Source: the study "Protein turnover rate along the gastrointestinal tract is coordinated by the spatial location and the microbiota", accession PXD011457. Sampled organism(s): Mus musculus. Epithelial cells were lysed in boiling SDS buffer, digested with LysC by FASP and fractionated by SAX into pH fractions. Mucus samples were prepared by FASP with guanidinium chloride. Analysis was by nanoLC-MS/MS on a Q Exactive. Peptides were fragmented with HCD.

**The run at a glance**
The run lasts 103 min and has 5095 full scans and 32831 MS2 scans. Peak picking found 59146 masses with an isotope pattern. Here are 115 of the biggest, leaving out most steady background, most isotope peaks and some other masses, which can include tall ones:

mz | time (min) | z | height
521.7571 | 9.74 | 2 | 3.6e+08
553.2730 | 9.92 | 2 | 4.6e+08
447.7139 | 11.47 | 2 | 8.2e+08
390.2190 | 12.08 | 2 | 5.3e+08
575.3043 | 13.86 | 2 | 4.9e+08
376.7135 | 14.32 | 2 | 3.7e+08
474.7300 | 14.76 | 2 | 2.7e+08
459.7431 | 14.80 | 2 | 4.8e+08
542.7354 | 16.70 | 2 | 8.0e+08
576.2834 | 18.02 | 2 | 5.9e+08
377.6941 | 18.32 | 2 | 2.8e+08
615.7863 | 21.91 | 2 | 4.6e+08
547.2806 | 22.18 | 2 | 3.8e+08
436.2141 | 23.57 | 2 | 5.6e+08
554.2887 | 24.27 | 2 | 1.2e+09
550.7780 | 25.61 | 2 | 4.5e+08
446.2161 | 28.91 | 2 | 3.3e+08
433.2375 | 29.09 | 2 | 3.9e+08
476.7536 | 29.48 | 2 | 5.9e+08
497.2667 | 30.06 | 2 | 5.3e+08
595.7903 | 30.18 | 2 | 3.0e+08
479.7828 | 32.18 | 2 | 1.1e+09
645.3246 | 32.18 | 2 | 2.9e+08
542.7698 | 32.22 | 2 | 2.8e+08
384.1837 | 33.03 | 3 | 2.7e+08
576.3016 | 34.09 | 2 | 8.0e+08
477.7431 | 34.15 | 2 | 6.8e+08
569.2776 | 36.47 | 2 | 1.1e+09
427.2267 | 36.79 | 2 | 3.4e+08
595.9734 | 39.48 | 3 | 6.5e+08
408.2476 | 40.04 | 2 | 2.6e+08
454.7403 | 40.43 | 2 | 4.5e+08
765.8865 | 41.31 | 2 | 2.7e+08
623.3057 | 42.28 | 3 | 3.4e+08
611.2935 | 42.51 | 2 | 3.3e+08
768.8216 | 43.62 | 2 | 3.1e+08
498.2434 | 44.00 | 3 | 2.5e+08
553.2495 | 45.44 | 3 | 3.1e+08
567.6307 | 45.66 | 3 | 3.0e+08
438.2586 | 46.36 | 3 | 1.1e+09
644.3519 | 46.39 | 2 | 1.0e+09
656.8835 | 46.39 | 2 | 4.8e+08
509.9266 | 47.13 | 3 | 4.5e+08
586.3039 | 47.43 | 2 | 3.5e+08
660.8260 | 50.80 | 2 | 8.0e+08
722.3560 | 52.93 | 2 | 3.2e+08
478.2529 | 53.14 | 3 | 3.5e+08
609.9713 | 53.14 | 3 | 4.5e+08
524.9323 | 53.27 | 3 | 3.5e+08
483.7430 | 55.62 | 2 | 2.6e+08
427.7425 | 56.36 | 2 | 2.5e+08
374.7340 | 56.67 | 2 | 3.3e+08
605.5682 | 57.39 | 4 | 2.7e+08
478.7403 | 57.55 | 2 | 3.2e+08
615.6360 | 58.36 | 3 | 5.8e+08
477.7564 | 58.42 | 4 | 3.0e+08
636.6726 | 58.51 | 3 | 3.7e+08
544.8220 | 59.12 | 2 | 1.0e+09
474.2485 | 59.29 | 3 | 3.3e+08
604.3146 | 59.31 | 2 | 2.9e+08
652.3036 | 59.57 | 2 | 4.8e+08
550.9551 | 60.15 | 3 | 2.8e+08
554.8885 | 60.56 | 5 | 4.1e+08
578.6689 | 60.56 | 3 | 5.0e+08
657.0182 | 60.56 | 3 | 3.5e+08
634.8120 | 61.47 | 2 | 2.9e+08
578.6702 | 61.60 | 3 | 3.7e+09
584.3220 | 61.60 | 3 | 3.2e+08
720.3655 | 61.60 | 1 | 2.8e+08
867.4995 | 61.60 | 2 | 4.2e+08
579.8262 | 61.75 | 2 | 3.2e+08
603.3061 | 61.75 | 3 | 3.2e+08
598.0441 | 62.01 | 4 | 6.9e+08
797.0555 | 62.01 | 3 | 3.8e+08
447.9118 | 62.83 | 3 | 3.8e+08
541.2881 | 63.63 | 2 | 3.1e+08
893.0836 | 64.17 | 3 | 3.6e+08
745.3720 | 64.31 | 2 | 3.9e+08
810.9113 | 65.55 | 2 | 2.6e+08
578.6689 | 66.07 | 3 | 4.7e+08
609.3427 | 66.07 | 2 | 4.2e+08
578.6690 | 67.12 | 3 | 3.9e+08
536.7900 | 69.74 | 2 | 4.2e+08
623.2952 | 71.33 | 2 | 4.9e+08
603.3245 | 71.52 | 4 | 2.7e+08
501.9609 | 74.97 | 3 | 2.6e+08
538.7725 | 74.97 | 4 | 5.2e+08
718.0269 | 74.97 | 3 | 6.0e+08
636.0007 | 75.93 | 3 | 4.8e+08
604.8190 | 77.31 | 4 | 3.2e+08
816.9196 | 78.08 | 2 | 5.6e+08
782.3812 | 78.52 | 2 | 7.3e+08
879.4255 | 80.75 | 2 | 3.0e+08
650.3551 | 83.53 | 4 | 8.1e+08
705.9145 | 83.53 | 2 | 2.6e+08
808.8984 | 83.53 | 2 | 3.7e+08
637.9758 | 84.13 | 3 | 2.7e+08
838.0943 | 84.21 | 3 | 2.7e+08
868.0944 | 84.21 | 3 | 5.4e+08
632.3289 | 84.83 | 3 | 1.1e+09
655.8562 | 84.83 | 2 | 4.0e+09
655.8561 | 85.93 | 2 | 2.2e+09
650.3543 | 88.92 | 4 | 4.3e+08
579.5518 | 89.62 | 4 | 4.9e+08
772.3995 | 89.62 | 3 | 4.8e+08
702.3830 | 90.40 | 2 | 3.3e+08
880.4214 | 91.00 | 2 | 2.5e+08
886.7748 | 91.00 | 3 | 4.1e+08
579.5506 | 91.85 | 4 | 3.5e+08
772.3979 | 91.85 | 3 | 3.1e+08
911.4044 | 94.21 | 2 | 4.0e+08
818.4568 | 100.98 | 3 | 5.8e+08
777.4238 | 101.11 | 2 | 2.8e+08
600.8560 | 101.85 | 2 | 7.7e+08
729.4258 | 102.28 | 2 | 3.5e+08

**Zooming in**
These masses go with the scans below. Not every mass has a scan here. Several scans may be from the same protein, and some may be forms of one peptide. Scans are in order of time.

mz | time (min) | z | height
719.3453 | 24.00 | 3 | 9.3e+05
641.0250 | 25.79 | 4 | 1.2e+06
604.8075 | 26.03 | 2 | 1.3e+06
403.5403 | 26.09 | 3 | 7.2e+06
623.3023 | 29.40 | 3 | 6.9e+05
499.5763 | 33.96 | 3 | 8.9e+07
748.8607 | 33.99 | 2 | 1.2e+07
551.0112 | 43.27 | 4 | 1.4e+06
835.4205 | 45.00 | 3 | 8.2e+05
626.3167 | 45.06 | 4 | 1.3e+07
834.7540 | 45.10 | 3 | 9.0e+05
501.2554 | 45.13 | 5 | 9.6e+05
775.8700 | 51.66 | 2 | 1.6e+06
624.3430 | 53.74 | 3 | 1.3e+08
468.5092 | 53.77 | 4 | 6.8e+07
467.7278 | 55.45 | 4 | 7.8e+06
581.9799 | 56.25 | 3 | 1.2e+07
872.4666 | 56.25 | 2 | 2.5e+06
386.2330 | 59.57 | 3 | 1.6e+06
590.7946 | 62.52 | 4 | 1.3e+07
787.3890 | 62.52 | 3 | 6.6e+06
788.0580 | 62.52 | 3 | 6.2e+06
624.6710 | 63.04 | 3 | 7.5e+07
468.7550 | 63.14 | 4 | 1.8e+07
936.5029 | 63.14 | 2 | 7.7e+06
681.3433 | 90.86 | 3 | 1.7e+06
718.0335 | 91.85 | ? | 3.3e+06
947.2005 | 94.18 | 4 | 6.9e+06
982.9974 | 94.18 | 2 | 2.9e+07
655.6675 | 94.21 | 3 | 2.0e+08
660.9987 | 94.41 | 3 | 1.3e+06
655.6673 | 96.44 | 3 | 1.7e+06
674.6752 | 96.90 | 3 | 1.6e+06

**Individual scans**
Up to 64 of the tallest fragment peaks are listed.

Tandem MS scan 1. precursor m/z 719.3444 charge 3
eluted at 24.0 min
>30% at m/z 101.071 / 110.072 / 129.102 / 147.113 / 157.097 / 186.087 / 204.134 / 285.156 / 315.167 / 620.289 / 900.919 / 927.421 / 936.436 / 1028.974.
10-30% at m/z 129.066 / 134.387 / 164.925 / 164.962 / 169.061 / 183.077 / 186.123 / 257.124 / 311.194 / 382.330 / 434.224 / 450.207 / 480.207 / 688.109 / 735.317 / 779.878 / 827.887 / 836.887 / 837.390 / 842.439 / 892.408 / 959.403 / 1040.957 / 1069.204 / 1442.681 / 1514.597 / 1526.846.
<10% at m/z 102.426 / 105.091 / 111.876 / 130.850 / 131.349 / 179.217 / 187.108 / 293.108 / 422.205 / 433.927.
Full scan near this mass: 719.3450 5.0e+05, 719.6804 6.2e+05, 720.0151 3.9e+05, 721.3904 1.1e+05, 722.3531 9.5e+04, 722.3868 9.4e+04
ID: VGQAQDILRTDSHDGETEGK - 99%
Source protein: Docking protein 1 (Dok1, P97465)
Fragment matches:
101.071 → immonium Q
110.072 → immonium H
129.102 → a(2)
147.113 → y(1)
157.097 → b(2)
186.087 → GQ internal
186.123 → y(2)-H2O
187.108 → y(2)-NH3
204.134 → y(2)
257.124 → GQA internal
285.156 → b(3)
315.167 → y(3)-H2O
434.224 → y(4)
480.207 → y(9)²⁺
620.289 → y(6)
735.317 → y(7)
827.887 → y(15)-H2O²⁺
836.887 → y(15)²⁺
837.390 → y(15)²⁺ iso1
892.408 → y(16)-NH3²⁺
900.919 → y(16)²⁺
927.421 → y(17)-H2O²⁺
936.436 → y(17)²⁺
959.403 → y(9)
1028.974 → y(19)²⁺

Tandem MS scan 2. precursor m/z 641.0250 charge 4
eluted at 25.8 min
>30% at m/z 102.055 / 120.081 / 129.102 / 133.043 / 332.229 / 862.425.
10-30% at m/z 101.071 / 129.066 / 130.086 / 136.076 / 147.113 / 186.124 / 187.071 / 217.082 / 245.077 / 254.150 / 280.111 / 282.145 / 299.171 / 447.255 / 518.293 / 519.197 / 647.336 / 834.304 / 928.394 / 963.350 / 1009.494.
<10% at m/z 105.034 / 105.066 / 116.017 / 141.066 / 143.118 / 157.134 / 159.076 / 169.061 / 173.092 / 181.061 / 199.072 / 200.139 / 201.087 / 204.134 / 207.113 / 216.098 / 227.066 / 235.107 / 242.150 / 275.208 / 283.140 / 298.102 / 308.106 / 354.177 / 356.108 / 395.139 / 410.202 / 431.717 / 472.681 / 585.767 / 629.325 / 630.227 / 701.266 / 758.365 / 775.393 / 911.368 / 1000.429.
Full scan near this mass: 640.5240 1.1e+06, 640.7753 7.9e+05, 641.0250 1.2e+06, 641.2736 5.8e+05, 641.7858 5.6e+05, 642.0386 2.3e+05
ID: EGLQC[Carbamidomethyl]RSDAEDEC[Carbamidomethyl]FSQEADGKK via the M+2 peak - 90%
Source protein: Phosphatidylinositol 4-kinase alpha (Pi4ka, E9Q3L2)
Fragment matches:
101.071 → immonium Q
102.055 → a(1)
120.081 → immonium F
129.102 → y(1)-H2O
130.086 → y(1)-NH3
133.043 → immonium C(cam)
147.113 → y(1)
159.076 → a(2)
169.061 → b(2)-H2O
173.092 → AE-CO internal
186.124 → GK internal
187.071 → b(2)
201.087 → AE internal
207.113 → FS-CO internal
216.098 → SQ internal
217.082 → ED-CO internal
227.066 → ED-H2O internal
235.107 → FS internal
242.150 → LQ internal
245.077 → ED internal
275.208 → y(2)
280.111 → C[Carbamidomethyl]F-CO internal
282.145 → b(3)-H2O
299.171 → GLQ internal
308.106 → C[Carbamidomethyl]F internal
332.229 → y(3)
395.139 → C[Carbamidomethyl]FS internal
410.202 → b(4)-H2O
431.717 → y(8)²⁺
447.255 → y(4)
518.293 → y(5)
519.197 → C[Carbamidomethyl]RSD internal
629.325 → y(6)-H2O
647.336 → y(6)
758.365 → y(7)-NH3
775.393 → y(7)
862.425 → y(8)
928.394 → b(8)-H2O
1009.494 → y(9)

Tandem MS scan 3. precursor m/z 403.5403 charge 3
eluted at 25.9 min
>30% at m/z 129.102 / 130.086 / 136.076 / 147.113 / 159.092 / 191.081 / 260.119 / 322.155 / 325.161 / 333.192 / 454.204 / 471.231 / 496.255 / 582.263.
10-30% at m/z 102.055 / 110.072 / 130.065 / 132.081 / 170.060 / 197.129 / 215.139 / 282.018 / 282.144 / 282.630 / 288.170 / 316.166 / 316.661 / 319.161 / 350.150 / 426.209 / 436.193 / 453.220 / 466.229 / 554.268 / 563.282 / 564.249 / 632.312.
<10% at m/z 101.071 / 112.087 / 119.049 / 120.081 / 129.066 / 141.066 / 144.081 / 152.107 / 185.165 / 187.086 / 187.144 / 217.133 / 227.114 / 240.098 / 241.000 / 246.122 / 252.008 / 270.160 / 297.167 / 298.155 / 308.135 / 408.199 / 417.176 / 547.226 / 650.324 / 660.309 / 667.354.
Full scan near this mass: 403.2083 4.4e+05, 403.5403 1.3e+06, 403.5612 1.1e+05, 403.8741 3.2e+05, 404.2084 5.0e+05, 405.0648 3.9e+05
ID: EGREQLYWK - 90%
Source protein: Glycoprotein-N-acetylgalactosamine 3-beta-galactosyltransferase 1 (C1galt1, Q9JJ06)
Fragment matches:
101.071 → immonium Q
102.055 → a(1)
112.087 → immonium R-NH3
129.102 → y(1)-H2O
130.086 → y(1)-NH3
136.076 → immonium Y
147.113 → y(1)
159.092 → immonium W
316.166 → y(2)-NH3
325.161 → b(3)-H2O
333.192 → y(2)
454.204 → b(4)-H2O
471.231 → GREQ internal
496.255 → y(3)
582.263 → b(5)-H2O

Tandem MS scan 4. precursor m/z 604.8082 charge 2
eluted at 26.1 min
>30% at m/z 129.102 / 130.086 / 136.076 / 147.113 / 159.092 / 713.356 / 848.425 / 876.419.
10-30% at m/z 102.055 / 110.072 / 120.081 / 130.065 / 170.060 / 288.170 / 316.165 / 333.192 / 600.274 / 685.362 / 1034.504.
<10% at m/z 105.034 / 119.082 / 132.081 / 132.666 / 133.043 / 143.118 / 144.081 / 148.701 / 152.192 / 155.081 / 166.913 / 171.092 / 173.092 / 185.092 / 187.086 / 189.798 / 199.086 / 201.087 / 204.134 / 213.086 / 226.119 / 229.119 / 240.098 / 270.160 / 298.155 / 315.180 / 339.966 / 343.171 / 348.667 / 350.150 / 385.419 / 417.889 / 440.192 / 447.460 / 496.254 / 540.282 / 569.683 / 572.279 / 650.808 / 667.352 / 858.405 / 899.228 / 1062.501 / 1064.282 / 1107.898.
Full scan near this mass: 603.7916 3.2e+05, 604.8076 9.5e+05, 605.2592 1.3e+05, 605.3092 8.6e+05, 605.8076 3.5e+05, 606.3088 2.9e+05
The same neutral mass as scan 3, in a different charge state and at about the same time. The peaks in common include that scan's y(1), y(2) and y(3).
ID: EGREQLYWK - 99%
Source protein: Glycoprotein-N-acetylgalactosamine 3-beta-galactosyltransferase 1 (C1galt1, Q9JJ06)
Fragment matches:
102.055 → a(1)
129.102 → y(1)-H2O
130.086 → y(1)-NH3
136.076 → immonium Y
147.113 → y(1)
159.092 → immonium W
315.180 → a(3)
316.165 → y(2)-NH3
333.192 → y(2)
343.171 → b(3)
348.667 → b(6)-NH3²⁺
350.150 → YW internal
496.254 → y(3)
540.282 → y(8)²⁺
572.279 → a(5)
600.274 → b(5)
685.362 → a(6)
713.356 → b(6)
848.425 → y(6)-H2O
858.405 → b(7)-H2O
876.419 → b(7)
1034.504 → a(8)
1062.501 → b(8)

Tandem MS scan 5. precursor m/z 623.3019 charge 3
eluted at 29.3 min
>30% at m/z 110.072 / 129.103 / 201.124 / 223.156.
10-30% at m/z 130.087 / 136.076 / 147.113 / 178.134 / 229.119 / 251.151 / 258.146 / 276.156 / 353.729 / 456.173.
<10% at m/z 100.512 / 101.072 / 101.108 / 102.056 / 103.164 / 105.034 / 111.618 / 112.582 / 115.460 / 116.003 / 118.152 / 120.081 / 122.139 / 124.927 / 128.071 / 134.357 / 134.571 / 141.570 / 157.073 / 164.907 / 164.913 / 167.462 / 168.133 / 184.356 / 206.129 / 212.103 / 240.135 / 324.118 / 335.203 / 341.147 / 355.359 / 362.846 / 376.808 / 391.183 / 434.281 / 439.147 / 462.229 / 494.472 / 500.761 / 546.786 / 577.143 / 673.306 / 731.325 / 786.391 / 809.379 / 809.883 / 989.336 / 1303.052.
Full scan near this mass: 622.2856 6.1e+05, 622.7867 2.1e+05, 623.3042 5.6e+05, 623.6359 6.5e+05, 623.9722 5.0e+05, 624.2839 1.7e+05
ID: HLYSRHELTPNEDEK - 90%
Source protein: Sodium/hydrogen exchanger 3 (Slc9a3, G3X939)
Fragment matches:
101.108 → immonium K
102.056 → immonium E
110.072 → immonium H
129.103 → y(1)-H2O
130.087 → y(1)-NH3
136.076 → immonium Y
147.113 → y(1)
212.103 → PN internal
223.156 → a(2)
251.151 → b(2)
258.146 → y(2)-H2O
276.156 → y(2)
341.147 → PNE internal
391.183 → y(3)
456.173 → PNED internal
462.229 → b(7)²⁺
731.325 → y(6)
809.379 → y(13)²⁺
809.883 → y(13)²⁺ iso1

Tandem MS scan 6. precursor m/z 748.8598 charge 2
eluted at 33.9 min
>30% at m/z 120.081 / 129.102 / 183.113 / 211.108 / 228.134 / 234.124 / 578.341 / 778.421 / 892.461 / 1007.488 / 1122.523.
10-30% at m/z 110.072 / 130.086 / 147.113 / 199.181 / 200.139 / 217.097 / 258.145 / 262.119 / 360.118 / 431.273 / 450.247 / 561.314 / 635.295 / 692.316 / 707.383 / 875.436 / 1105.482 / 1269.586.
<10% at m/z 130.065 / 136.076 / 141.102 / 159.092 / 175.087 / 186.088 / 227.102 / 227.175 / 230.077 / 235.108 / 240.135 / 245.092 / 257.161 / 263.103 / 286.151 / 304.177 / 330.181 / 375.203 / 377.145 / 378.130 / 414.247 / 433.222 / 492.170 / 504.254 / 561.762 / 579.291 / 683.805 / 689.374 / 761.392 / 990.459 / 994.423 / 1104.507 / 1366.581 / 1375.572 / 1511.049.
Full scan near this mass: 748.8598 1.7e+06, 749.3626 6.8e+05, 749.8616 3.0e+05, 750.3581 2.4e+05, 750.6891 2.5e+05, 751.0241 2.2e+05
ID: INFDDNAEFRQK - 99%
Source protein: Succinate--CoA ligase [GDP-forming] subunit beta, mitochondrial (Suclg2, Q9Z2I8)
Fragment matches:
120.081 → immonium F
129.102 → y(1)-H2O
130.086 → y(1)-NH3
147.113 → y(1)
186.088 → NA internal
200.139 → a(2)
211.108 → b(2)-NH3
228.134 → b(2)
230.077 → DN internal
234.124 → NF-CO internal
235.108 → FD-CO internal
257.161 → y(2)-H2O
258.145 → y(2)-NH3
262.119 → NF internal
263.103 → FD internal
304.177 → FR internal
375.203 → b(3)
377.145 → NFD internal
378.130 → FDD internal
414.247 → y(3)-NH3
431.273 → y(3)
433.222 → EFR internal
492.170 → NFDD internal
504.254 → y(8)²⁺
561.314 → y(4)-NH3
561.762 → y(9)²⁺
578.341 → y(4)
635.295 → y(10)²⁺
683.805 → y(11)-NH3²⁺
689.374 → y(5)-H2O
692.316 → y(11)²⁺
707.383 → y(5)
761.392 → y(6)-NH3
778.421 → y(6)
875.436 → y(7)-NH3
892.461 → y(7)
990.459 → y(8)-NH3
1007.488 → y(8)
1104.507 → y(9)-H2O
1105.482 → y(9)-NH3
1122.523 → y(9)
1269.586 → y(10)

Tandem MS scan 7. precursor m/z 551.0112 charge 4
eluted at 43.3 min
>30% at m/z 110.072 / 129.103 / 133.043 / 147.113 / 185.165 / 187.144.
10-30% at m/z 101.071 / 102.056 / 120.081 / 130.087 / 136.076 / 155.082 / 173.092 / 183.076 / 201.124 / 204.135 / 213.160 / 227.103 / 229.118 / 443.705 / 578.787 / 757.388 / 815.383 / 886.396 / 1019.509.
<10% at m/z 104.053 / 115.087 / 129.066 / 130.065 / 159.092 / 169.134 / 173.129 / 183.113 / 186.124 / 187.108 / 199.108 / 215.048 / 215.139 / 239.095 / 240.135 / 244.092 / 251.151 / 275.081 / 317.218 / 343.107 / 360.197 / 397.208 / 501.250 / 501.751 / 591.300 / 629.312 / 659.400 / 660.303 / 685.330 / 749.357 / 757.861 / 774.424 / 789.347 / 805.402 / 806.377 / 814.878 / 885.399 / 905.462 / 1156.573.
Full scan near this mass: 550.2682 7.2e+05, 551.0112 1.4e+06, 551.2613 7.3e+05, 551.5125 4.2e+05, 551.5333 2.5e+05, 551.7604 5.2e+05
ID: LVEAC[Carbamidomethyl]NEQTHNMDRWLGK - 99%
Source protein: Myotubularin-related protein 9 (Mtmr9, Q9Z2D0)
Fragment matches:
101.071 → immonium Q
102.056 → immonium E
104.053 → immonium M
110.072 → immonium H
129.103 → y(1)-H2O
130.087 → y(1)-NH3
133.043 → immonium C(cam)
147.113 → y(1)
159.092 → immonium W
185.165 → a(2)
186.124 → y(2)-H2O
187.108 → y(2)-NH3
201.124 → VE-CO internal
204.135 → y(2)
213.160 → b(2)
229.118 → VE internal
244.092 → NE internal
275.081 → C[Carbamidomethyl]N internal
317.218 → y(3)
501.250 → y(8)-H2O²⁺
501.751 → y(8)-H2O²⁺ iso1
578.787 → y(9)²⁺
629.312 → y(10)²⁺
659.400 → y(5)
757.861 → y(12)²⁺
774.424 → y(6)
806.377 → y(13)-NH3²⁺
814.878 → y(13)²⁺
815.383 → y(13)²⁺ iso1
905.462 → y(7)
1019.509 → y(8)
1156.573 → y(9)

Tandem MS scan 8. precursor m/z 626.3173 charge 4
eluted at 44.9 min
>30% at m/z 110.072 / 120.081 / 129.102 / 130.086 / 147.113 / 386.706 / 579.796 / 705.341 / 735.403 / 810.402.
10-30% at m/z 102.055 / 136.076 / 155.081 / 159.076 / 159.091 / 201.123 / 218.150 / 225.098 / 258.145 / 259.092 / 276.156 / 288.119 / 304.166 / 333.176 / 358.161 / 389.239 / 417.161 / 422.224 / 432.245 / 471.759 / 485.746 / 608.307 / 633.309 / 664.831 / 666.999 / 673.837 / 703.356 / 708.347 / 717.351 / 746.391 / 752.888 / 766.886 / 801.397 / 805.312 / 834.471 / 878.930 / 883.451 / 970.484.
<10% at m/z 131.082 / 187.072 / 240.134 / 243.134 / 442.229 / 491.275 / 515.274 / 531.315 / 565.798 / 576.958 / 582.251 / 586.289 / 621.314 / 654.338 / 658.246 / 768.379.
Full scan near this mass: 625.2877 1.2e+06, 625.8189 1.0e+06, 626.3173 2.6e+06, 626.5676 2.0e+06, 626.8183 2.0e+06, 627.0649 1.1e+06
ID: RSLRGSDAVSETSSVSHIEDLEK - 99%
Source protein: Pyridoxal-dependent decarboxylase domain-containing protein 1 (Pdxdc1, Q99K01)
Fragment matches:
102.055 → immonium E
110.072 → immonium H
129.102 → y(1)-H2O
130.086 → y(1)-NH3
147.113 → y(1)
159.076 → DA-CO internal
187.072 → DA internal
201.123 → SL internal
225.098 → SH internal
243.134 → IE internal
258.145 → y(2)-H2O
276.156 → y(2)
358.161 → IED internal
386.706 → b(7)²⁺
389.239 → y(3)
422.224 → b(8)²⁺
442.229 → y(7)²⁺
471.759 → b(9)²⁺
485.746 → y(8)²⁺
515.274 → b(10)²⁺
579.796 → b(11)²⁺
586.289 → b(17)³⁺
621.314 → b(12)-H2O²⁺
633.309 → y(5)
664.831 → b(13)-H2O²⁺
666.999 → b(19)³⁺
673.837 → b(13)²⁺
705.341 → b(20)³⁺
708.347 → b(14)-H2O²⁺
717.351 → b(14)²⁺
746.391 → y(6)
766.886 → b(15)²⁺
801.397 → b(16)-H2O²⁺
810.402 → b(16)²⁺
878.930 → b(17)²⁺
883.451 → y(7)
970.484 → y(8)

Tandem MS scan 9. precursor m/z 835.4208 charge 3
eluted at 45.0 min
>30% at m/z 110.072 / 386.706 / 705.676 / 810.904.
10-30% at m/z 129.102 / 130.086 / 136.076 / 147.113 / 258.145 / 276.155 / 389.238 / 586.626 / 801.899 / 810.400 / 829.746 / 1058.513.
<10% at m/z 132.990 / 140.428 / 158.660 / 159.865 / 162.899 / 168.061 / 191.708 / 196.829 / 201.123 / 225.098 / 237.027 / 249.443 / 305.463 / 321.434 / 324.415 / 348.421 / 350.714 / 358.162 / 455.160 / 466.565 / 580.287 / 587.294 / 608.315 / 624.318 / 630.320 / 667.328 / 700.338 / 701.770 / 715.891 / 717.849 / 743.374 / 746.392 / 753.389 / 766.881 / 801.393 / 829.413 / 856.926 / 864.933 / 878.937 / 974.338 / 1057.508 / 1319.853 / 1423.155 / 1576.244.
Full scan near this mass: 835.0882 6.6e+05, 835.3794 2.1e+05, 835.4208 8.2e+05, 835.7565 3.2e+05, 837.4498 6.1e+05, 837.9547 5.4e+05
ID: RSLRGSDAVSETSSVSHIEDLEK via the M+2 peak - 90%
Source protein: Pyridoxal-dependent decarboxylase domain-containing protein 1 (Pdxdc1, Q99K01)
Fragment matches:
110.072 → immonium H
129.102 → y(1)-H2O
130.086 → y(1)-NH3
147.113 → y(1)
201.123 → SL internal
225.098 → SH internal
258.145 → y(2)-H2O
276.155 → y(2)
358.162 → IED internal
386.706 → b(7)²⁺
389.238 → y(3)
630.320 → b(12)²⁺
746.392 → y(6)
766.881 → b(15)²⁺
801.393 → b(16)-H2O²⁺
801.899 → b(16)-H2O²⁺ iso1
810.400 → b(16)²⁺
810.904 → b(16)²⁺ iso1
856.926 → y(16)-H2O²⁺
878.937 → b(17)²⁺
1057.508 → b(20)²⁺

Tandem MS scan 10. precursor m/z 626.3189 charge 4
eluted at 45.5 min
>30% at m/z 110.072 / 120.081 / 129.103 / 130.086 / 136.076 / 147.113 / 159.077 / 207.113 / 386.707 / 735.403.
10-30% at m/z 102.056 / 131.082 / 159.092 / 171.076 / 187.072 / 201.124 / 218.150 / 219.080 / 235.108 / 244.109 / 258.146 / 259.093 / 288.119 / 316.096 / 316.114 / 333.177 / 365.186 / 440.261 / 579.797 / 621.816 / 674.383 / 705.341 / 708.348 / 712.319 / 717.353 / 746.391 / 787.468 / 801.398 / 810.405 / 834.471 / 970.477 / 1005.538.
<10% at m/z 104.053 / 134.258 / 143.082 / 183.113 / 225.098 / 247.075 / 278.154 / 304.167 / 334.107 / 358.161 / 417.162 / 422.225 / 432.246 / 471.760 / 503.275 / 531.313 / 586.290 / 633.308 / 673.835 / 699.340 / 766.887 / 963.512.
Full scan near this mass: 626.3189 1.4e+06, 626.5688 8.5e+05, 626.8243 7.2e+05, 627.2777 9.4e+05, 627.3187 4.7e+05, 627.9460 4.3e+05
The same precursor as scan 8. Recurring here: that scan's b(15)²⁺, b(16)²⁺, b(17)³⁺, b(20)³⁺, y(1), y(5), y(6) and y(8).
ID: RSLRGSDAVSETSSVSHIEDLEK - 99%
Source protein: Pyridoxal-dependent decarboxylase domain-containing protein 1 (Pdxdc1, Q99K01)
Fragment matches:
102.056 → immonium E
110.072 → immonium H
129.103 → y(1)-H2O
130.086 → y(1)-NH3
147.113 → y(1)
258.146 → y(2)-H2O
358.161 → IED internal
365.186 → y(6)-NH3²⁺
386.707 → b(7)²⁺
422.225 → b(8)²⁺
471.760 → b(9)²⁺
579.797 → b(11)²⁺
586.290 → b(17)³⁺
621.816 → p-H2O⁴⁺
633.308 → y(5)
673.835 → b(13)²⁺
705.341 → b(20)³⁺
708.348 → b(14)-H2O²⁺
717.353 → b(14)²⁺
746.391 → y(6)
766.887 → b(15)²⁺
801.398 → b(16)-H2O²⁺
810.405 → b(16)²⁺
970.477 → y(8)

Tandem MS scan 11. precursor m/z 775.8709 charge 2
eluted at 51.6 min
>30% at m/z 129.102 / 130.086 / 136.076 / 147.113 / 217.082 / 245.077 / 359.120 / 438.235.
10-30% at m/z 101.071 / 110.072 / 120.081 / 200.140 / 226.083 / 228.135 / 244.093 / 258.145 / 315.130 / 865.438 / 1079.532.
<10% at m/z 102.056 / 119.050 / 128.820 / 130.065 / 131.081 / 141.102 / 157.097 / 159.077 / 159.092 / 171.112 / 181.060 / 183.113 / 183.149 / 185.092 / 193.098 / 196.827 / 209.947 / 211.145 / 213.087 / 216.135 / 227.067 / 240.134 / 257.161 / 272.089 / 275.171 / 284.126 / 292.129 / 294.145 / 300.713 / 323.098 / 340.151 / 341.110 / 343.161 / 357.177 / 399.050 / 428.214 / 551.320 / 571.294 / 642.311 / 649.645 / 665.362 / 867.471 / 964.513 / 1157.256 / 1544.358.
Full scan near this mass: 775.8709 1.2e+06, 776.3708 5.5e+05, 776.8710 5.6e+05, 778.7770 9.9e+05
ID: DENIDVAENLYQK - 99%
Source protein: Glycoprotein-N-acetylgalactosamine 3-beta-galactosyltransferase 1 (C1galt1, Q9JJ06)
Fragment matches:
101.071 → immonium Q
102.056 → immonium E
129.102 → y(1)-H2O
130.086 → y(1)-NH3
136.076 → immonium Y
147.113 → y(1)
171.112 → VA internal
200.140 → NI-CO internal
217.082 → a(2)
226.083 → EN-H2O internal
227.067 → b(2)-H2O
228.135 → NI internal
244.093 → EN internal
245.077 → b(2)
257.161 → y(2)-H2O
258.145 → y(2)-NH3
275.171 → y(2)
292.129 → YQ internal
315.130 → AEN internal
341.110 → b(3)-H2O
343.161 → NID internal
357.177 → ENI internal
359.120 → b(3)
428.214 → AENL internal
438.235 → y(3)
551.320 → y(4)
665.362 → y(5)
865.438 → y(7)
964.513 → y(8)
1079.532 → y(9)

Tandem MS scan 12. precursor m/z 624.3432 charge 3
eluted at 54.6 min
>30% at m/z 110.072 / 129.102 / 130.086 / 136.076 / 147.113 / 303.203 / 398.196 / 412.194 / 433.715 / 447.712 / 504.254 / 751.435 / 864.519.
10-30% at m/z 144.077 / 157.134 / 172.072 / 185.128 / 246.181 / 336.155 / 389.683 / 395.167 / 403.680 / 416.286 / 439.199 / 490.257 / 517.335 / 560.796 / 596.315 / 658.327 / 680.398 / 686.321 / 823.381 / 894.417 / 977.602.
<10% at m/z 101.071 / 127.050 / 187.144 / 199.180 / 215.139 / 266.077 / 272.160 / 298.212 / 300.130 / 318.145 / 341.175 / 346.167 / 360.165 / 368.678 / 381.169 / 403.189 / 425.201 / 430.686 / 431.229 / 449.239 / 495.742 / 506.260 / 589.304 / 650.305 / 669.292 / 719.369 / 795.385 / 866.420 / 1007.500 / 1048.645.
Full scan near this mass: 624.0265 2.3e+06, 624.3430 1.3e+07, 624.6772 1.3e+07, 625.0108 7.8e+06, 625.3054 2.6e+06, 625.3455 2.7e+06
ID: NGQTREHALLAYTLGVK - 99%
Source protein: Elongation factor 1-alpha 1 (Eef1a1, P10126) (or a close relative)
Fragment matches:
101.071 → immonium Q
110.072 → immonium H
129.102 → y(1)-H2O
130.086 → y(1)-NH3
136.076 → immonium Y
144.077 → a(2)
147.113 → y(1)
157.134 → AL-CO internal
172.072 → b(2)
185.128 → AL internal
187.144 → TL-CO internal
215.139 → TL internal
246.181 → y(2)
272.160 → TLG internal
298.212 → ALL internal
300.130 → b(3)
303.203 → y(3)
318.145 → AYT-H2O internal
336.155 → AYT internal
403.189 → b(7)-H2O²⁺
403.680 → b(7)-NH3²⁺
412.194 → b(7)²⁺
416.286 → y(4)
439.199 → b(8)-NH3²⁺
447.712 → b(8)²⁺
449.239 → LAYT internal
495.742 → b(9)-NH3²⁺
504.254 → b(9)²⁺
517.335 → y(5)
560.796 → b(10)²⁺
596.315 → b(11)²⁺
658.327 → a(6)
669.292 → b(6)-NH3
680.398 → y(6)
686.321 → b(6)
719.369 → b(13)-H2O²⁺
751.435 → y(7)
795.385 → a(7)
823.381 → b(7)
864.519 → y(8)
866.420 → a(8)
894.417 → b(8)
977.602 → y(9)
1007.500 → b(9)
1048.645 → y(10)

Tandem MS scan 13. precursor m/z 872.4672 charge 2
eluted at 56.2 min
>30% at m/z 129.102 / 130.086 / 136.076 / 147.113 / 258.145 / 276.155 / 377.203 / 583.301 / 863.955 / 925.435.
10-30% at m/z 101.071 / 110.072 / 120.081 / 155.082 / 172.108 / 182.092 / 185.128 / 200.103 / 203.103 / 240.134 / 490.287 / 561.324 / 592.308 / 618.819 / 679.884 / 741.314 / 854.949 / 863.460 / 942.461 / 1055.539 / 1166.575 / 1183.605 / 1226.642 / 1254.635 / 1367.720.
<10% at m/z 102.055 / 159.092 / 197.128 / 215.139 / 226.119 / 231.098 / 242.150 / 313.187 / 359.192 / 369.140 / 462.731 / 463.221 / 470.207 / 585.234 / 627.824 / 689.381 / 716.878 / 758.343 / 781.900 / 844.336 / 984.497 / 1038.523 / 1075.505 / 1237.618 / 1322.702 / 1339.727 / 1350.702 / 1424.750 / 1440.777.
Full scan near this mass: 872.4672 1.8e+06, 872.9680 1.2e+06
ID: QAADSERLALQALTEK - 99%
Source protein: Cytoskeleton-associated protein 4 (Ckap4, Q8BMK4)
Fragment matches:
101.071 → a(1)
102.055 → immonium E
129.102 → y(1)-H2O
130.086 → y(1)-NH3
147.113 → y(1)
172.108 → a(2)
182.092 → b(2)-H2O
185.128 → LA internal
197.128 → LT-H2O internal
200.103 → b(2)
203.103 → TE-CO internal
215.139 → LT internal
231.098 → TE internal
242.150 → LQ internal
258.145 → y(2)-H2O
276.155 → y(2)
313.187 → ALQ internal
359.192 → y(3)-H2O
369.140 → b(4)-NH3
377.203 → y(3)
462.731 → b(9)-H2O²⁺
463.221 → b(9)-NH3²⁺
490.287 → y(4)
561.324 → y(5)
583.301 → b(11)-H2O²⁺
592.308 → b(11)²⁺
618.819 → b(12)-H2O²⁺
627.824 → b(12)²⁺
679.884 → y(12)²⁺
689.381 → y(6)
741.314 → b(7)-NH3
758.343 → b(7)
863.460 → p-H2O²⁺
863.955 → p-NH3²⁺
925.435 → b(9)-NH3
942.461 → b(9)
1038.523 → b(10)-NH3
1055.539 → b(10)
1166.575 → b(11)-NH3
1183.605 → b(11)
1226.642 → a(12)
1237.618 → b(12)-NH3
1254.635 → b(12)
1339.727 → a(13)
1350.702 → b(13)-NH3
1367.720 → b(13)

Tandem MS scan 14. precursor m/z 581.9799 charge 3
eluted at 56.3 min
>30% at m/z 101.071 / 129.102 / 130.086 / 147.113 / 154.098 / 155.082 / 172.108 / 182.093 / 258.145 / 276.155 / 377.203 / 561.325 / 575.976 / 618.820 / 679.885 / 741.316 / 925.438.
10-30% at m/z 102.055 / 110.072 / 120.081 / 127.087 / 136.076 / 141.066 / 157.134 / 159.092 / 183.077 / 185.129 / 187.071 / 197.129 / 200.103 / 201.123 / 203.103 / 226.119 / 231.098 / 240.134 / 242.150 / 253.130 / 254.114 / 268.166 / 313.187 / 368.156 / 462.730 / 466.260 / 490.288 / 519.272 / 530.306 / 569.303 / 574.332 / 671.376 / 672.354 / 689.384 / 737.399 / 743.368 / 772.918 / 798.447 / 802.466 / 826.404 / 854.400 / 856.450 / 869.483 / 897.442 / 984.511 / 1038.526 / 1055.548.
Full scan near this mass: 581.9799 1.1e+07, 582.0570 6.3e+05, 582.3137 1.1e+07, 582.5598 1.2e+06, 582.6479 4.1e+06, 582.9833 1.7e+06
Same neutral mass as scan 13, at another charge and at about the same time. The peaks in common include scan 13's b(10), y(1), y(2), y(3), y(4), y(5), y(6) and y(12)²⁺.
ID: QAADSERLALQALTEK - 99%
Source protein: Cytoskeleton-associated protein 4 (Ckap4, Q8BMK4)
Fragment matches:
101.071 → a(1)
102.055 → immonium E
129.102 → y(1)-H2O
130.086 → y(1)-NH3
147.113 → y(1)
157.134 → LA-CO internal
172.108 → a(2)
182.093 → b(2)-H2O
183.077 → b(2)-NH3
185.129 → LA internal
187.071 → AD internal
200.103 → b(2)
203.103 → TE-CO internal
231.098 → TE internal
242.150 → LQ internal
253.130 → b(3)-H2O
254.114 → b(3)-NH3
258.145 → y(2)-H2O
276.155 → y(2)
313.187 → ALQ internal
368.156 → b(4)-H2O
377.203 → y(3)
462.730 → b(9)-H2O²⁺
490.288 → y(4)
519.272 → b(10)-H2O²⁺
561.325 → y(5)
575.976 → p-H2O³⁺
618.820 → b(12)-H2O²⁺
671.376 → y(6)-H2O
672.354 → y(6)-NH3
679.885 → y(12)²⁺
689.384 → y(6)
737.399 → y(13)²⁺
741.316 → b(7)-NH3
772.918 → y(14)²⁺
802.466 → y(7)
854.400 → b(8)-NH3
925.438 → b(9)-NH3
1038.526 → b(10)-NH3
1055.548 → b(10)

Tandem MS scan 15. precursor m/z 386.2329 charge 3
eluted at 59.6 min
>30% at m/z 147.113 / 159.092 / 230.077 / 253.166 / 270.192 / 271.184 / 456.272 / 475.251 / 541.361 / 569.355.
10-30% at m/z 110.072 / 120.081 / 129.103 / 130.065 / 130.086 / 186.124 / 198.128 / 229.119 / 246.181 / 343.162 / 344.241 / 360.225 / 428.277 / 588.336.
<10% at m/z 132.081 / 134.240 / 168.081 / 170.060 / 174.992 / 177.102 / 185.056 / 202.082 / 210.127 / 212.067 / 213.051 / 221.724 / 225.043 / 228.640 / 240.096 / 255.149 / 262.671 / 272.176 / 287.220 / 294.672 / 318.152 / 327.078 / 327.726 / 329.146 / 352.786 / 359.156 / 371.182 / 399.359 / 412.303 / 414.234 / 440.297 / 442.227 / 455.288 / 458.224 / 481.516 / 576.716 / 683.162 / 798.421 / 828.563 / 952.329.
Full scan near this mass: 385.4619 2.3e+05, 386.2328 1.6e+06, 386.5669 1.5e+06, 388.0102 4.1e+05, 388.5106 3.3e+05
ID: LRWLLDNVK - 99%
Source protein: Glycerol kinase (Gk, Q64516)
Fragment matches:
129.103 → y(1)-H2O
130.086 → y(1)-NH3
147.113 → y(1)
159.092 → immonium W
202.082 → DN-CO internal
228.640 → b(3)²⁺
229.119 → LD internal
230.077 → DN internal
246.181 → y(2)
253.166 → b(2)-NH3
270.192 → b(2)
294.672 → y(5)²⁺
329.146 → DNV internal
343.162 → LDN internal
360.225 → y(3)
428.277 → a(3)
442.227 → LDNV internal
456.272 → b(3)
458.224 → y(4)-NH3
475.251 → y(4)
541.361 → a(4)
569.355 → b(4)
588.336 → y(5)

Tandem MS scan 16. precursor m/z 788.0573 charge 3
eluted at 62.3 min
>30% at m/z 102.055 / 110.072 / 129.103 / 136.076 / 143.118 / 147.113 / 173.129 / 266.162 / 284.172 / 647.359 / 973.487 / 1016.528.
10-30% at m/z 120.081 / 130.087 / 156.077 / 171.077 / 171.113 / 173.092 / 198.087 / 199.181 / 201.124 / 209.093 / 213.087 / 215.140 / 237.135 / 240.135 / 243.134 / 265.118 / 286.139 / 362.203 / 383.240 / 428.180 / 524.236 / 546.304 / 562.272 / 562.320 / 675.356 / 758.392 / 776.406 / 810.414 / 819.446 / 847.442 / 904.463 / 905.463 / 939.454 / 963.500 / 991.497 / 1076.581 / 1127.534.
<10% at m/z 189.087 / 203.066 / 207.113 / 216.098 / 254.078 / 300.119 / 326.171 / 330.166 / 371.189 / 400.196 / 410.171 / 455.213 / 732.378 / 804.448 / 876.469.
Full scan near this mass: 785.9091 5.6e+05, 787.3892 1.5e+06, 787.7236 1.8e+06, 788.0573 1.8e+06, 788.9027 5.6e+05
ID: GRSFNLTAGSLESTEYTYVHK via the M+2 peak - 99%
Source protein: Pyridoxal-dependent decarboxylase domain-containing protein 1 (Pdxdc1, Q99K01)
Fragment matches:
102.055 → immonium E
110.072 → immonium H
120.081 → immonium F
129.103 → y(1)-H2O
130.087 → y(1)-NH3
136.076 → immonium Y
147.113 → y(1)
171.077 → ST-H2O internal
173.092 → TA internal
173.129 → SL-CO internal
189.087 → ST internal
198.087 → AGS-H2O internal
201.124 → SL internal
215.140 → LT internal
216.098 → AGS internal
237.135 → VH internal
243.134 → LE internal
265.118 → YT internal
266.162 → y(2)-H2O
284.172 → y(2)
330.166 → SLE internal
383.240 → y(3)
400.196 → YVH internal
410.171 → YTY-H2O internal
428.180 → YTY internal
546.304 → y(4)
562.272 → b(5)
647.359 → a(6)
675.356 → b(6)
758.392 → b(7)-H2O
776.406 → b(7)
810.414 → y(6)
819.446 → a(8)
847.442 → b(8)
876.469 → a(9)
904.463 → b(9)
905.463 → b(9) iso1
939.454 → y(7)
963.500 → a(10)
973.487 → b(10)-H2O
991.497 → b(10)
1127.534 → y(9)

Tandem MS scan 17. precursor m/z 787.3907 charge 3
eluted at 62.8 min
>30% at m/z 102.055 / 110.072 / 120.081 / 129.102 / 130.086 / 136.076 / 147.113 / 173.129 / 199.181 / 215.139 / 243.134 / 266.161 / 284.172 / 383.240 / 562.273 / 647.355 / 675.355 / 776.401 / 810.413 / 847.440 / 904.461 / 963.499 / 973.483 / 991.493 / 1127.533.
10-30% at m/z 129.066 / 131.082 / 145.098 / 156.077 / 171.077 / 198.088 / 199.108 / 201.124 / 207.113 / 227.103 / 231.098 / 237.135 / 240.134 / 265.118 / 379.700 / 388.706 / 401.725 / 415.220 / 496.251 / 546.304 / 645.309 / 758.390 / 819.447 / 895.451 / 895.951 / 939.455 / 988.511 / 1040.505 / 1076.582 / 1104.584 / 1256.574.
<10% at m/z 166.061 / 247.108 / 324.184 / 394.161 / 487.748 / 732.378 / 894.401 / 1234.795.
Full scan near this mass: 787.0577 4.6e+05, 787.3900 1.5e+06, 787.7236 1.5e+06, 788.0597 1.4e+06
ID: GRSFNLTAGSLESTEYTYVHK - 99%
Source protein: Pyridoxal-dependent decarboxylase domain-containing protein 1 (Pdxdc1, Q99K01)
Fragment matches:
102.055 → immonium E
110.072 → immonium H
120.081 → immonium F
129.066 → AG internal
129.102 → y(1)-H2O
130.086 → y(1)-NH3
136.076 → immonium Y
147.113 → y(1)
173.129 → SL-CO internal
201.124 → SL internal
215.139 → LT internal
231.098 → TE internal
237.135 → VH internal
243.134 → LE internal
247.108 → YT-H2O internal
265.118 → YT internal
266.161 → y(2)-H2O
284.172 → y(2)
379.700 → b(7)-H2O²⁺
383.240 → y(3)
388.706 → b(7)²⁺
394.161 → TEY internal
415.220 → b(8)-H2O²⁺
496.251 → b(10)²⁺
546.304 → y(4)
562.273 → b(5)
647.355 → y(5)
675.355 → b(6)
758.390 → b(7)-H2O
776.401 → b(7)
810.413 → y(6)
819.447 → a(8)
847.440 → b(8)
904.461 → b(9)
939.455 → y(7)
963.499 → a(10)
973.483 → b(10)-H2O
991.493 → b(10)
1040.505 → y(8)
1076.582 → a(11)
1104.584 → b(11)
1127.533 → y(9)
1256.574 → y(10)

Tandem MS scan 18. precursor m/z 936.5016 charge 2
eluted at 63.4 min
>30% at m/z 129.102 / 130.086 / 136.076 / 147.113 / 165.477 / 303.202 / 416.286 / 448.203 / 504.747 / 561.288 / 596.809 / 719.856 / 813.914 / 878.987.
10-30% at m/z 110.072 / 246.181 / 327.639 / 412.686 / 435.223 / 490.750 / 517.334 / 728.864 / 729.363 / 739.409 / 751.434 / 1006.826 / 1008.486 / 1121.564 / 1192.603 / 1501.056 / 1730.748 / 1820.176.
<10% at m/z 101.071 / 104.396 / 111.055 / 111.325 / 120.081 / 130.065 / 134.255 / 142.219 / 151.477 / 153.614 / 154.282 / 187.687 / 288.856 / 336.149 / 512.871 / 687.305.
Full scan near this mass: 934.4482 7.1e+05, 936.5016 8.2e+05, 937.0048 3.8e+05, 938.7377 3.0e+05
Against scan 12, the neutral mass is about 0.98 Da heavier. The peaks in common include scan 12's y(1), y(2), y(3), y(4), y(5) and y(7). Moved by the same mass, divided by the ion's charge: scan 12's b(6) to 687.305, b(8)²⁺ to 448.203, b(9) to 1008.486, b(9)²⁺ to 504.747, b(10)²⁺ to 561.288.
ID: N[Deamidated]GQTREHALLAYTLGVK - 98%
Source protein: Elongation factor 1-alpha 1 (Eef1a1, P10126) (or a close relative)
Fragment matches:
101.071 → immonium Q
110.072 → immonium H
129.102 → y(1)-H2O
130.086 → y(1)-NH3
136.076 → immonium Y
147.113 → y(1)
246.181 → y(2)
303.202 → y(3)
416.286 → y(4)
435.223 → YTLG internal
448.203 → b(8)²⁺
504.747 → b(9)²⁺
517.334 → y(5)
561.288 → b(10)²⁺
596.809 → b(11)²⁺
687.305 → b(6)
719.856 → b(13)-H2O²⁺
728.864 → b(13)²⁺
729.363 → b(13)²⁺ iso1
751.434 → y(7)
813.914 → b(15)²⁺
878.987 → y(16)²⁺
1008.486 → b(9)
1121.564 → b(10)
1192.603 → b(11)

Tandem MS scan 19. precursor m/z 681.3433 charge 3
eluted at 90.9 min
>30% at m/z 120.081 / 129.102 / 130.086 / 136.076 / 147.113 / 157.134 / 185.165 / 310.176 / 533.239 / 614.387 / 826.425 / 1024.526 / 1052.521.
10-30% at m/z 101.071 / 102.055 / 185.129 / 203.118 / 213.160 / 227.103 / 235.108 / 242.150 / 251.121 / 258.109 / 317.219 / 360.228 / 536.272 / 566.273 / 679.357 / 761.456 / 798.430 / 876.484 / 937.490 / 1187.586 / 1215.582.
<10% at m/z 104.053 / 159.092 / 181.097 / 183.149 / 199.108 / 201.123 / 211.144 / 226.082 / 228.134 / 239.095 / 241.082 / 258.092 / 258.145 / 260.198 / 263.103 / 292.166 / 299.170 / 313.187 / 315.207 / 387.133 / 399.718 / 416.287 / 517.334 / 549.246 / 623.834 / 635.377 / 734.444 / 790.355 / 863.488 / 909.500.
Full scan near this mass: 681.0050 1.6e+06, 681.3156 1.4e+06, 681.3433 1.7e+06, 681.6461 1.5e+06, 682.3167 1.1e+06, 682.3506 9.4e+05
ID: VLFMSSEENQDFPTVGLK via the M+1 peak - 85%
Source protein: Glycoprotein-N-acetylgalactosamine 3-beta-galactosyltransferase 1 (C1galt1, Q9JJ06)
Fragment matches:
101.071 → immonium Q
102.055 → immonium E
104.053 → immonium M
120.081 → immonium F
129.102 → y(1)-H2O
130.086 → y(1)-NH3
147.113 → y(1)
185.165 → a(2)
213.160 → b(2)
258.145 → TVG internal
260.198 → y(2)
317.219 → y(3)
360.228 → b(3)
416.287 → y(4)
517.334 → y(5)
614.387 → y(6)
761.456 → y(7)
876.484 → y(8)

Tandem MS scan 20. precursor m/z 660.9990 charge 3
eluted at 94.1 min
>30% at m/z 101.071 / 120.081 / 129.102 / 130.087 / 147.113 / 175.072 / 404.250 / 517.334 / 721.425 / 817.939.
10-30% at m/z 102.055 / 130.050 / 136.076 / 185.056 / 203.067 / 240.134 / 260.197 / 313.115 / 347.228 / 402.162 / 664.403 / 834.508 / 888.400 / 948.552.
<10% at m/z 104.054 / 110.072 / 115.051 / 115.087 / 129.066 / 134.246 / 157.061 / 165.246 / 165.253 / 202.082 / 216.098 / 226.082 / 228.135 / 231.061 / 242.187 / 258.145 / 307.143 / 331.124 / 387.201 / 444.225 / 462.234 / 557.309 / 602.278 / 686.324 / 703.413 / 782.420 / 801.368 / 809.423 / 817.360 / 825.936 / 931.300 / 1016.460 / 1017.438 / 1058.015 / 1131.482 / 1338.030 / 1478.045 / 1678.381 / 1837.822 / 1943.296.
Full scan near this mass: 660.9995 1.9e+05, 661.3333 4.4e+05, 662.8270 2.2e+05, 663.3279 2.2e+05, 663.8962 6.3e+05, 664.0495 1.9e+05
ID: DSQAQRM[Oxidation]AENLGFLGSLK - 99%
Source protein: Succinate--CoA ligase [GDP-forming] subunit beta, mitochondrial (Suclg2, Q9Z2I8)
Fragment matches:
101.071 → immonium Q
102.055 → immonium E
104.054 → immonium M
120.081 → immonium F
129.102 → y(1)-H2O
130.087 → y(1)-NH3
147.113 → y(1)
175.072 → a(2)
185.056 → b(2)-H2O
203.067 → b(2)
216.098 → SQ internal
228.135 → NL internal
240.134 → LGS-H2O internal
242.187 → y(2)-H2O
258.145 → LGS internal
260.197 → y(2)
313.115 → b(3)-H2O
331.124 → b(3)
347.228 → y(3)
402.162 → b(4)
404.250 → y(4)
517.334 → y(5)
664.403 → y(6)
686.324 → b(6)
703.413 → y(7)-H2O
721.425 → y(7)
825.936 → y(15)²⁺
834.508 → y(8)
948.552 → y(9)

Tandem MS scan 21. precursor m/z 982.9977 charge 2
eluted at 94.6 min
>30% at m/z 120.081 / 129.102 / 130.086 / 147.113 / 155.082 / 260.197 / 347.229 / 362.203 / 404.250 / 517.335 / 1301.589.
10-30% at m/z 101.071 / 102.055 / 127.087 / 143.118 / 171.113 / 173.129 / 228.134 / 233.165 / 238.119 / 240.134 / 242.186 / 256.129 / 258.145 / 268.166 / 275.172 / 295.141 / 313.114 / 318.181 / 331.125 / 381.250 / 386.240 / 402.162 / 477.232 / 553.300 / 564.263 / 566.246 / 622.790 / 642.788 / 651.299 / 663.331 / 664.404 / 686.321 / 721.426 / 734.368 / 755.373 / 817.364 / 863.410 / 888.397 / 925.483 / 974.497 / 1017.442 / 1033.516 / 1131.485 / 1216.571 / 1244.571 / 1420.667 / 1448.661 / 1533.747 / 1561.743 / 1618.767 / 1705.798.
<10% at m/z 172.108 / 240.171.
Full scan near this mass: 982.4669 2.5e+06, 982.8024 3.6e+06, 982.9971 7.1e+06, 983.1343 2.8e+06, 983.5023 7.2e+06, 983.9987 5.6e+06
Relative to scan 20, the neutral mass is about 15.99 Da lighter. Recurring here: that scan's b(6), y(1), y(2), y(3), y(4), y(5), y(6) and y(7).
ID: DSQAQRMAENLGFLGSLK - 99%
Source protein: Succinate--CoA ligase [GDP-forming] subunit beta, mitochondrial (Suclg2, Q9Z2I8)
Fragment matches:
101.071 → immonium Q
102.055 → immonium E
120.081 → immonium F
129.102 → y(1)-H2O
130.086 → y(1)-NH3
143.118 → LG-CO internal
147.113 → y(1)
171.113 → LG internal
228.134 → NL internal
240.134 → LGS-H2O internal
242.186 → y(2)-H2O
258.145 → LGS internal
260.197 → y(2)
313.114 → b(3)-H2O
318.181 → LGF internal
331.125 → b(3)
347.229 → y(3)
386.240 → y(4)-H2O
402.162 → b(4)
404.250 → y(4)
517.335 → y(5)
566.246 → b(10)²⁺
622.790 → b(11)²⁺
642.788 → b(12)-NH3²⁺
651.299 → b(12)²⁺
664.404 → y(6)
686.321 → b(6)
721.426 → y(7)
817.364 → b(7)
888.397 → b(8)
925.483 → y(17)²⁺
1017.442 → b(9)
1131.485 → b(10)
1216.571 → a(11)
1244.571 → b(11)
1301.589 → b(12)
1420.667 → a(13)
1448.661 → b(13)
1533.747 → a(14)
1561.743 → b(14)
1618.767 → b(15)
1705.798 → b(16)

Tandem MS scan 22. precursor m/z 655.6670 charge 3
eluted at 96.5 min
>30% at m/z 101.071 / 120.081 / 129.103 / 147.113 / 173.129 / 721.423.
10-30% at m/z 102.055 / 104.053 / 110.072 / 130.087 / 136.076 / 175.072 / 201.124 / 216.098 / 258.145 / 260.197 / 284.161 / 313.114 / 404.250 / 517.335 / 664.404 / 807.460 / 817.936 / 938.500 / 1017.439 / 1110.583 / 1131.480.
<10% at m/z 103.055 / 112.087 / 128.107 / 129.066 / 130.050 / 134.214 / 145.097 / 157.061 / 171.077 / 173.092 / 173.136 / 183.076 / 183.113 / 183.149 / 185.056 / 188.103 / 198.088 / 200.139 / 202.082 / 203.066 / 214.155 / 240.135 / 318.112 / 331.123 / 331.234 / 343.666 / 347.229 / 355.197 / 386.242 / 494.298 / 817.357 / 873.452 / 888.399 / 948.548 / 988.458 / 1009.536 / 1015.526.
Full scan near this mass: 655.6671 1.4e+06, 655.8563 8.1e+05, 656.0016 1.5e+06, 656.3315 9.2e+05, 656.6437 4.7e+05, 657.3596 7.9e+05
The same neutral mass as scan 21, at another charge, but 2 min later. Shared peaks include scan 21's b(10), y(1), y(2), y(3), y(4), y(5), y(6) and y(7).
ID: DSQAQRMAENLGFLGSLK - 99%
Source protein: Succinate--CoA ligase [GDP-forming] subunit beta, mitochondrial (Suclg2, Q9Z2I8)
Fragment matches:
101.071 → immonium Q
102.055 → immonium E
104.053 → immonium M
112.087 → immonium R-NH3
120.081 → immonium F
129.103 → y(1)-H2O
130.087 → y(1)-NH3
147.113 → y(1)
175.072 → a(2)
185.056 → b(2)-H2O
188.103 → SQ-CO internal
198.088 → SQ-H2O internal
203.066 → b(2)
216.098 → SQ internal
240.135 → LGS-H2O internal
258.145 → LGS internal
260.197 → y(2)
313.114 → b(3)-H2O
331.123 → b(3)
343.666 → b(6)²⁺
347.229 → y(3)
386.242 → y(4)-H2O
404.250 → y(4)
517.335 → y(5)
664.404 → y(6)
721.423 → y(7)
817.357 → b(7)
817.936 → y(15)²⁺
873.452 → y(16)-NH3²⁺
888.399 → b(8)
948.548 → y(9)
1017.439 → b(9)
1131.480 → b(10)
Probably co-isolated: TVTAMDVVYALK, 2+, precursor 655.86. Ions: b(2) 201.124, y(3) 331.234, y(4) 494.298, y(7) 807.460, y(8) 938.500, y(9) 1009.536, y(10) 1110.583

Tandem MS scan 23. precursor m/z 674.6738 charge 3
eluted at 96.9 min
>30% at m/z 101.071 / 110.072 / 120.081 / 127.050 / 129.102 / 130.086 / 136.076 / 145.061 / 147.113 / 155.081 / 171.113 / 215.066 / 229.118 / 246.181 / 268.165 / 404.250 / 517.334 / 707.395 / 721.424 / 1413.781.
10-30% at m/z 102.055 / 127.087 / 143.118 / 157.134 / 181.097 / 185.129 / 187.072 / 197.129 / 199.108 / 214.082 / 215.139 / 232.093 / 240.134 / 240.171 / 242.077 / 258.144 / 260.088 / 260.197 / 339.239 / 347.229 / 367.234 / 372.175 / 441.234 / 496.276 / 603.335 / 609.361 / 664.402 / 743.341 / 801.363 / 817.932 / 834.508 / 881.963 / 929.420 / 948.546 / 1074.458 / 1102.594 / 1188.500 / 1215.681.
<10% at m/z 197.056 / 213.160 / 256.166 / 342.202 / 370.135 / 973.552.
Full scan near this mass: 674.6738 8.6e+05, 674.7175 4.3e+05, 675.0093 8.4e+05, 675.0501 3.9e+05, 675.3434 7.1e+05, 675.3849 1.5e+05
Relative to scan 21, this peptide measures about 57.02 Da heavier. Shared peaks include that scan's y(1), y(2), y(3), y(4), y(5), y(6) and y(7). Moved by the same mass: that scan's b(6) to 743.341, b(9) to 1074.458, b(10) to 1188.500.
ID: [Carbamidomethyl]-DSQAQRMAENLGFLGSLK - 70%
Source protein: Succinate--CoA ligase [GDP-forming] subunit beta, mitochondrial (Suclg2, Q9Z2I8), if the peptide is right
Fragment matches:
101.071 → immonium Q
102.055 → immonium E
120.081 → immonium F
129.102 → y(1)-H2O
130.086 → y(1)-NH3
145.061 → a(1)
147.113 → y(1)
232.093 → a(2)
240.134 → LGS-H2O internal
242.077 → b(2)-H2O
258.144 → LGS internal
260.088 → b(2)
260.197 → y(2)
347.229 → y(3)
370.135 → b(3)-H2O
372.175 → b(6)²⁺
404.250 → y(4)
517.334 → y(5)
664.402 → y(6)
721.424 → y(7)
743.341 → b(6)
817.932 → y(15)²⁺
834.508 → y(8)
881.963 → y(16)²⁺
948.546 → y(9)
1074.458 → b(9)
1188.500 → b(10)

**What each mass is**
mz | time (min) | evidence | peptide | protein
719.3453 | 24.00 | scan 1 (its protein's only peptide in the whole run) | VGQAQDILRTDSHDGETEGK | Dok1 (rests on one peptide)
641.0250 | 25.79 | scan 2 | EGLQC[Carbamidomethyl]RSDAEDEC[Carbamidomethyl]FSQEADGKK via the M+2 peak | Pi4ka
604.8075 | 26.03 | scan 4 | EGREQLYWK | C1galt1
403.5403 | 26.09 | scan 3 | EGREQLYWK | C1galt1
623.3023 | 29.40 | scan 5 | HLYSRHELTPNEDEK | Slc9a3
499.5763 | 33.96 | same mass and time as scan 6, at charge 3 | INFDDNAEFRQK | Suclg2
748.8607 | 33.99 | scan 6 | INFDDNAEFRQK | Suclg2
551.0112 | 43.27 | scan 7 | LVEAC[Carbamidomethyl]NEQTHNMDRWLGK | Mtmr9
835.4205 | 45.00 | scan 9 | RSLRGSDAVSETSSVSHIEDLEK via the M+2 peak | Pdxdc1
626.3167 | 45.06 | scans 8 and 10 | RSLRGSDAVSETSSVSHIEDLEK | Pdxdc1
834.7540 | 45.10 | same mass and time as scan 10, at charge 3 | RSLRGSDAVSETSSVSHIEDLEK | Pdxdc1
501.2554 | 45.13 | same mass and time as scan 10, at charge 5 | RSLRGSDAVSETSSVSHIEDLEK | Pdxdc1
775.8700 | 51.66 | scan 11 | DENIDVAENLYQK | C1galt1
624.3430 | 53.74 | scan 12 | NGQTREHALLAYTLGVK | Eef1a1 (or a close relative)
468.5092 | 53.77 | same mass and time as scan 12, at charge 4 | NGQTREHALLAYTLGVK | Eef1a1 (or a close relative)
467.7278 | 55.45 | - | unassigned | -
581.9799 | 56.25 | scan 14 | QAADSERLALQALTEK | Ckap4
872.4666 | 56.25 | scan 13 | QAADSERLALQALTEK | Ckap4
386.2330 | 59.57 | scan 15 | LRWLLDNVK | Gk
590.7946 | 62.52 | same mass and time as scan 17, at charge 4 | GRSFNLTAGSLESTEYTYVHK | Pdxdc1
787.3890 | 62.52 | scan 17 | GRSFNLTAGSLESTEYTYVHK | Pdxdc1
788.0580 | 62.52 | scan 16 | GRSFNLTAGSLESTEYTYVHK via the M+2 peak | Pdxdc1
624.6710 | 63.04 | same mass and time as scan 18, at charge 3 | N[Deamidated]GQTREHALLAYTLGVK | Eef1a1 (or a close relative)
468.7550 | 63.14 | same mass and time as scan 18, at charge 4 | N[Deamidated]GQTREHALLAYTLGVK | Eef1a1 (or a close relative)
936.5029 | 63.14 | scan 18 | N[Deamidated]GQTREHALLAYTLGVK | Eef1a1 (or a close relative)
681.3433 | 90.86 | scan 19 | VLFMSSEENQDFPTVGLK via the M+1 peak | C1galt1
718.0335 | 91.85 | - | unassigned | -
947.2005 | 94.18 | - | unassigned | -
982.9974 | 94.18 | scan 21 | DSQAQRMAENLGFLGSLK | Suclg2
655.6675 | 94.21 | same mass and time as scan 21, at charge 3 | DSQAQRMAENLGFLGSLK | Suclg2
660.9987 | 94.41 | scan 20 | DSQAQRM[Oxidation]AENLGFLGSLK | Suclg2
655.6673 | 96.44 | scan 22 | DSQAQRMAENLGFLGSLK | Suclg2
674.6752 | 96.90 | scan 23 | [Carbamidomethyl]-DSQAQRMAENLGFLGSLK (uncertain) | Suclg2, if the peptide is right

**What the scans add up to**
- Scans 3, 4, 11 and 19: 3 peptides of Glycoprotein-N-acetylgalactosamine 3-beta-galactosyltransferase 1 (C1galt1, Q9JJ06). These scans cover residues 74-86, 118-135 and 138-146 of its 363 residues.
- Scans 6, 20, 21 and 22: 2 peptides of Succinate--CoA ligase [GDP-forming] subunit beta, mitochondrial (Suclg2, Q9Z2I8). These scans cover residues 202-219 and 261-272 of its 433 residues. Scan 23 may belong here too.
- Scans 8, 9, 10, 16 and 17: 2 peptides of Pyridoxal-dependent decarboxylase domain-containing protein 1 (Pdxdc1, Q99K01). These scans cover residues 660-680 and 709-731 of its 787 residues.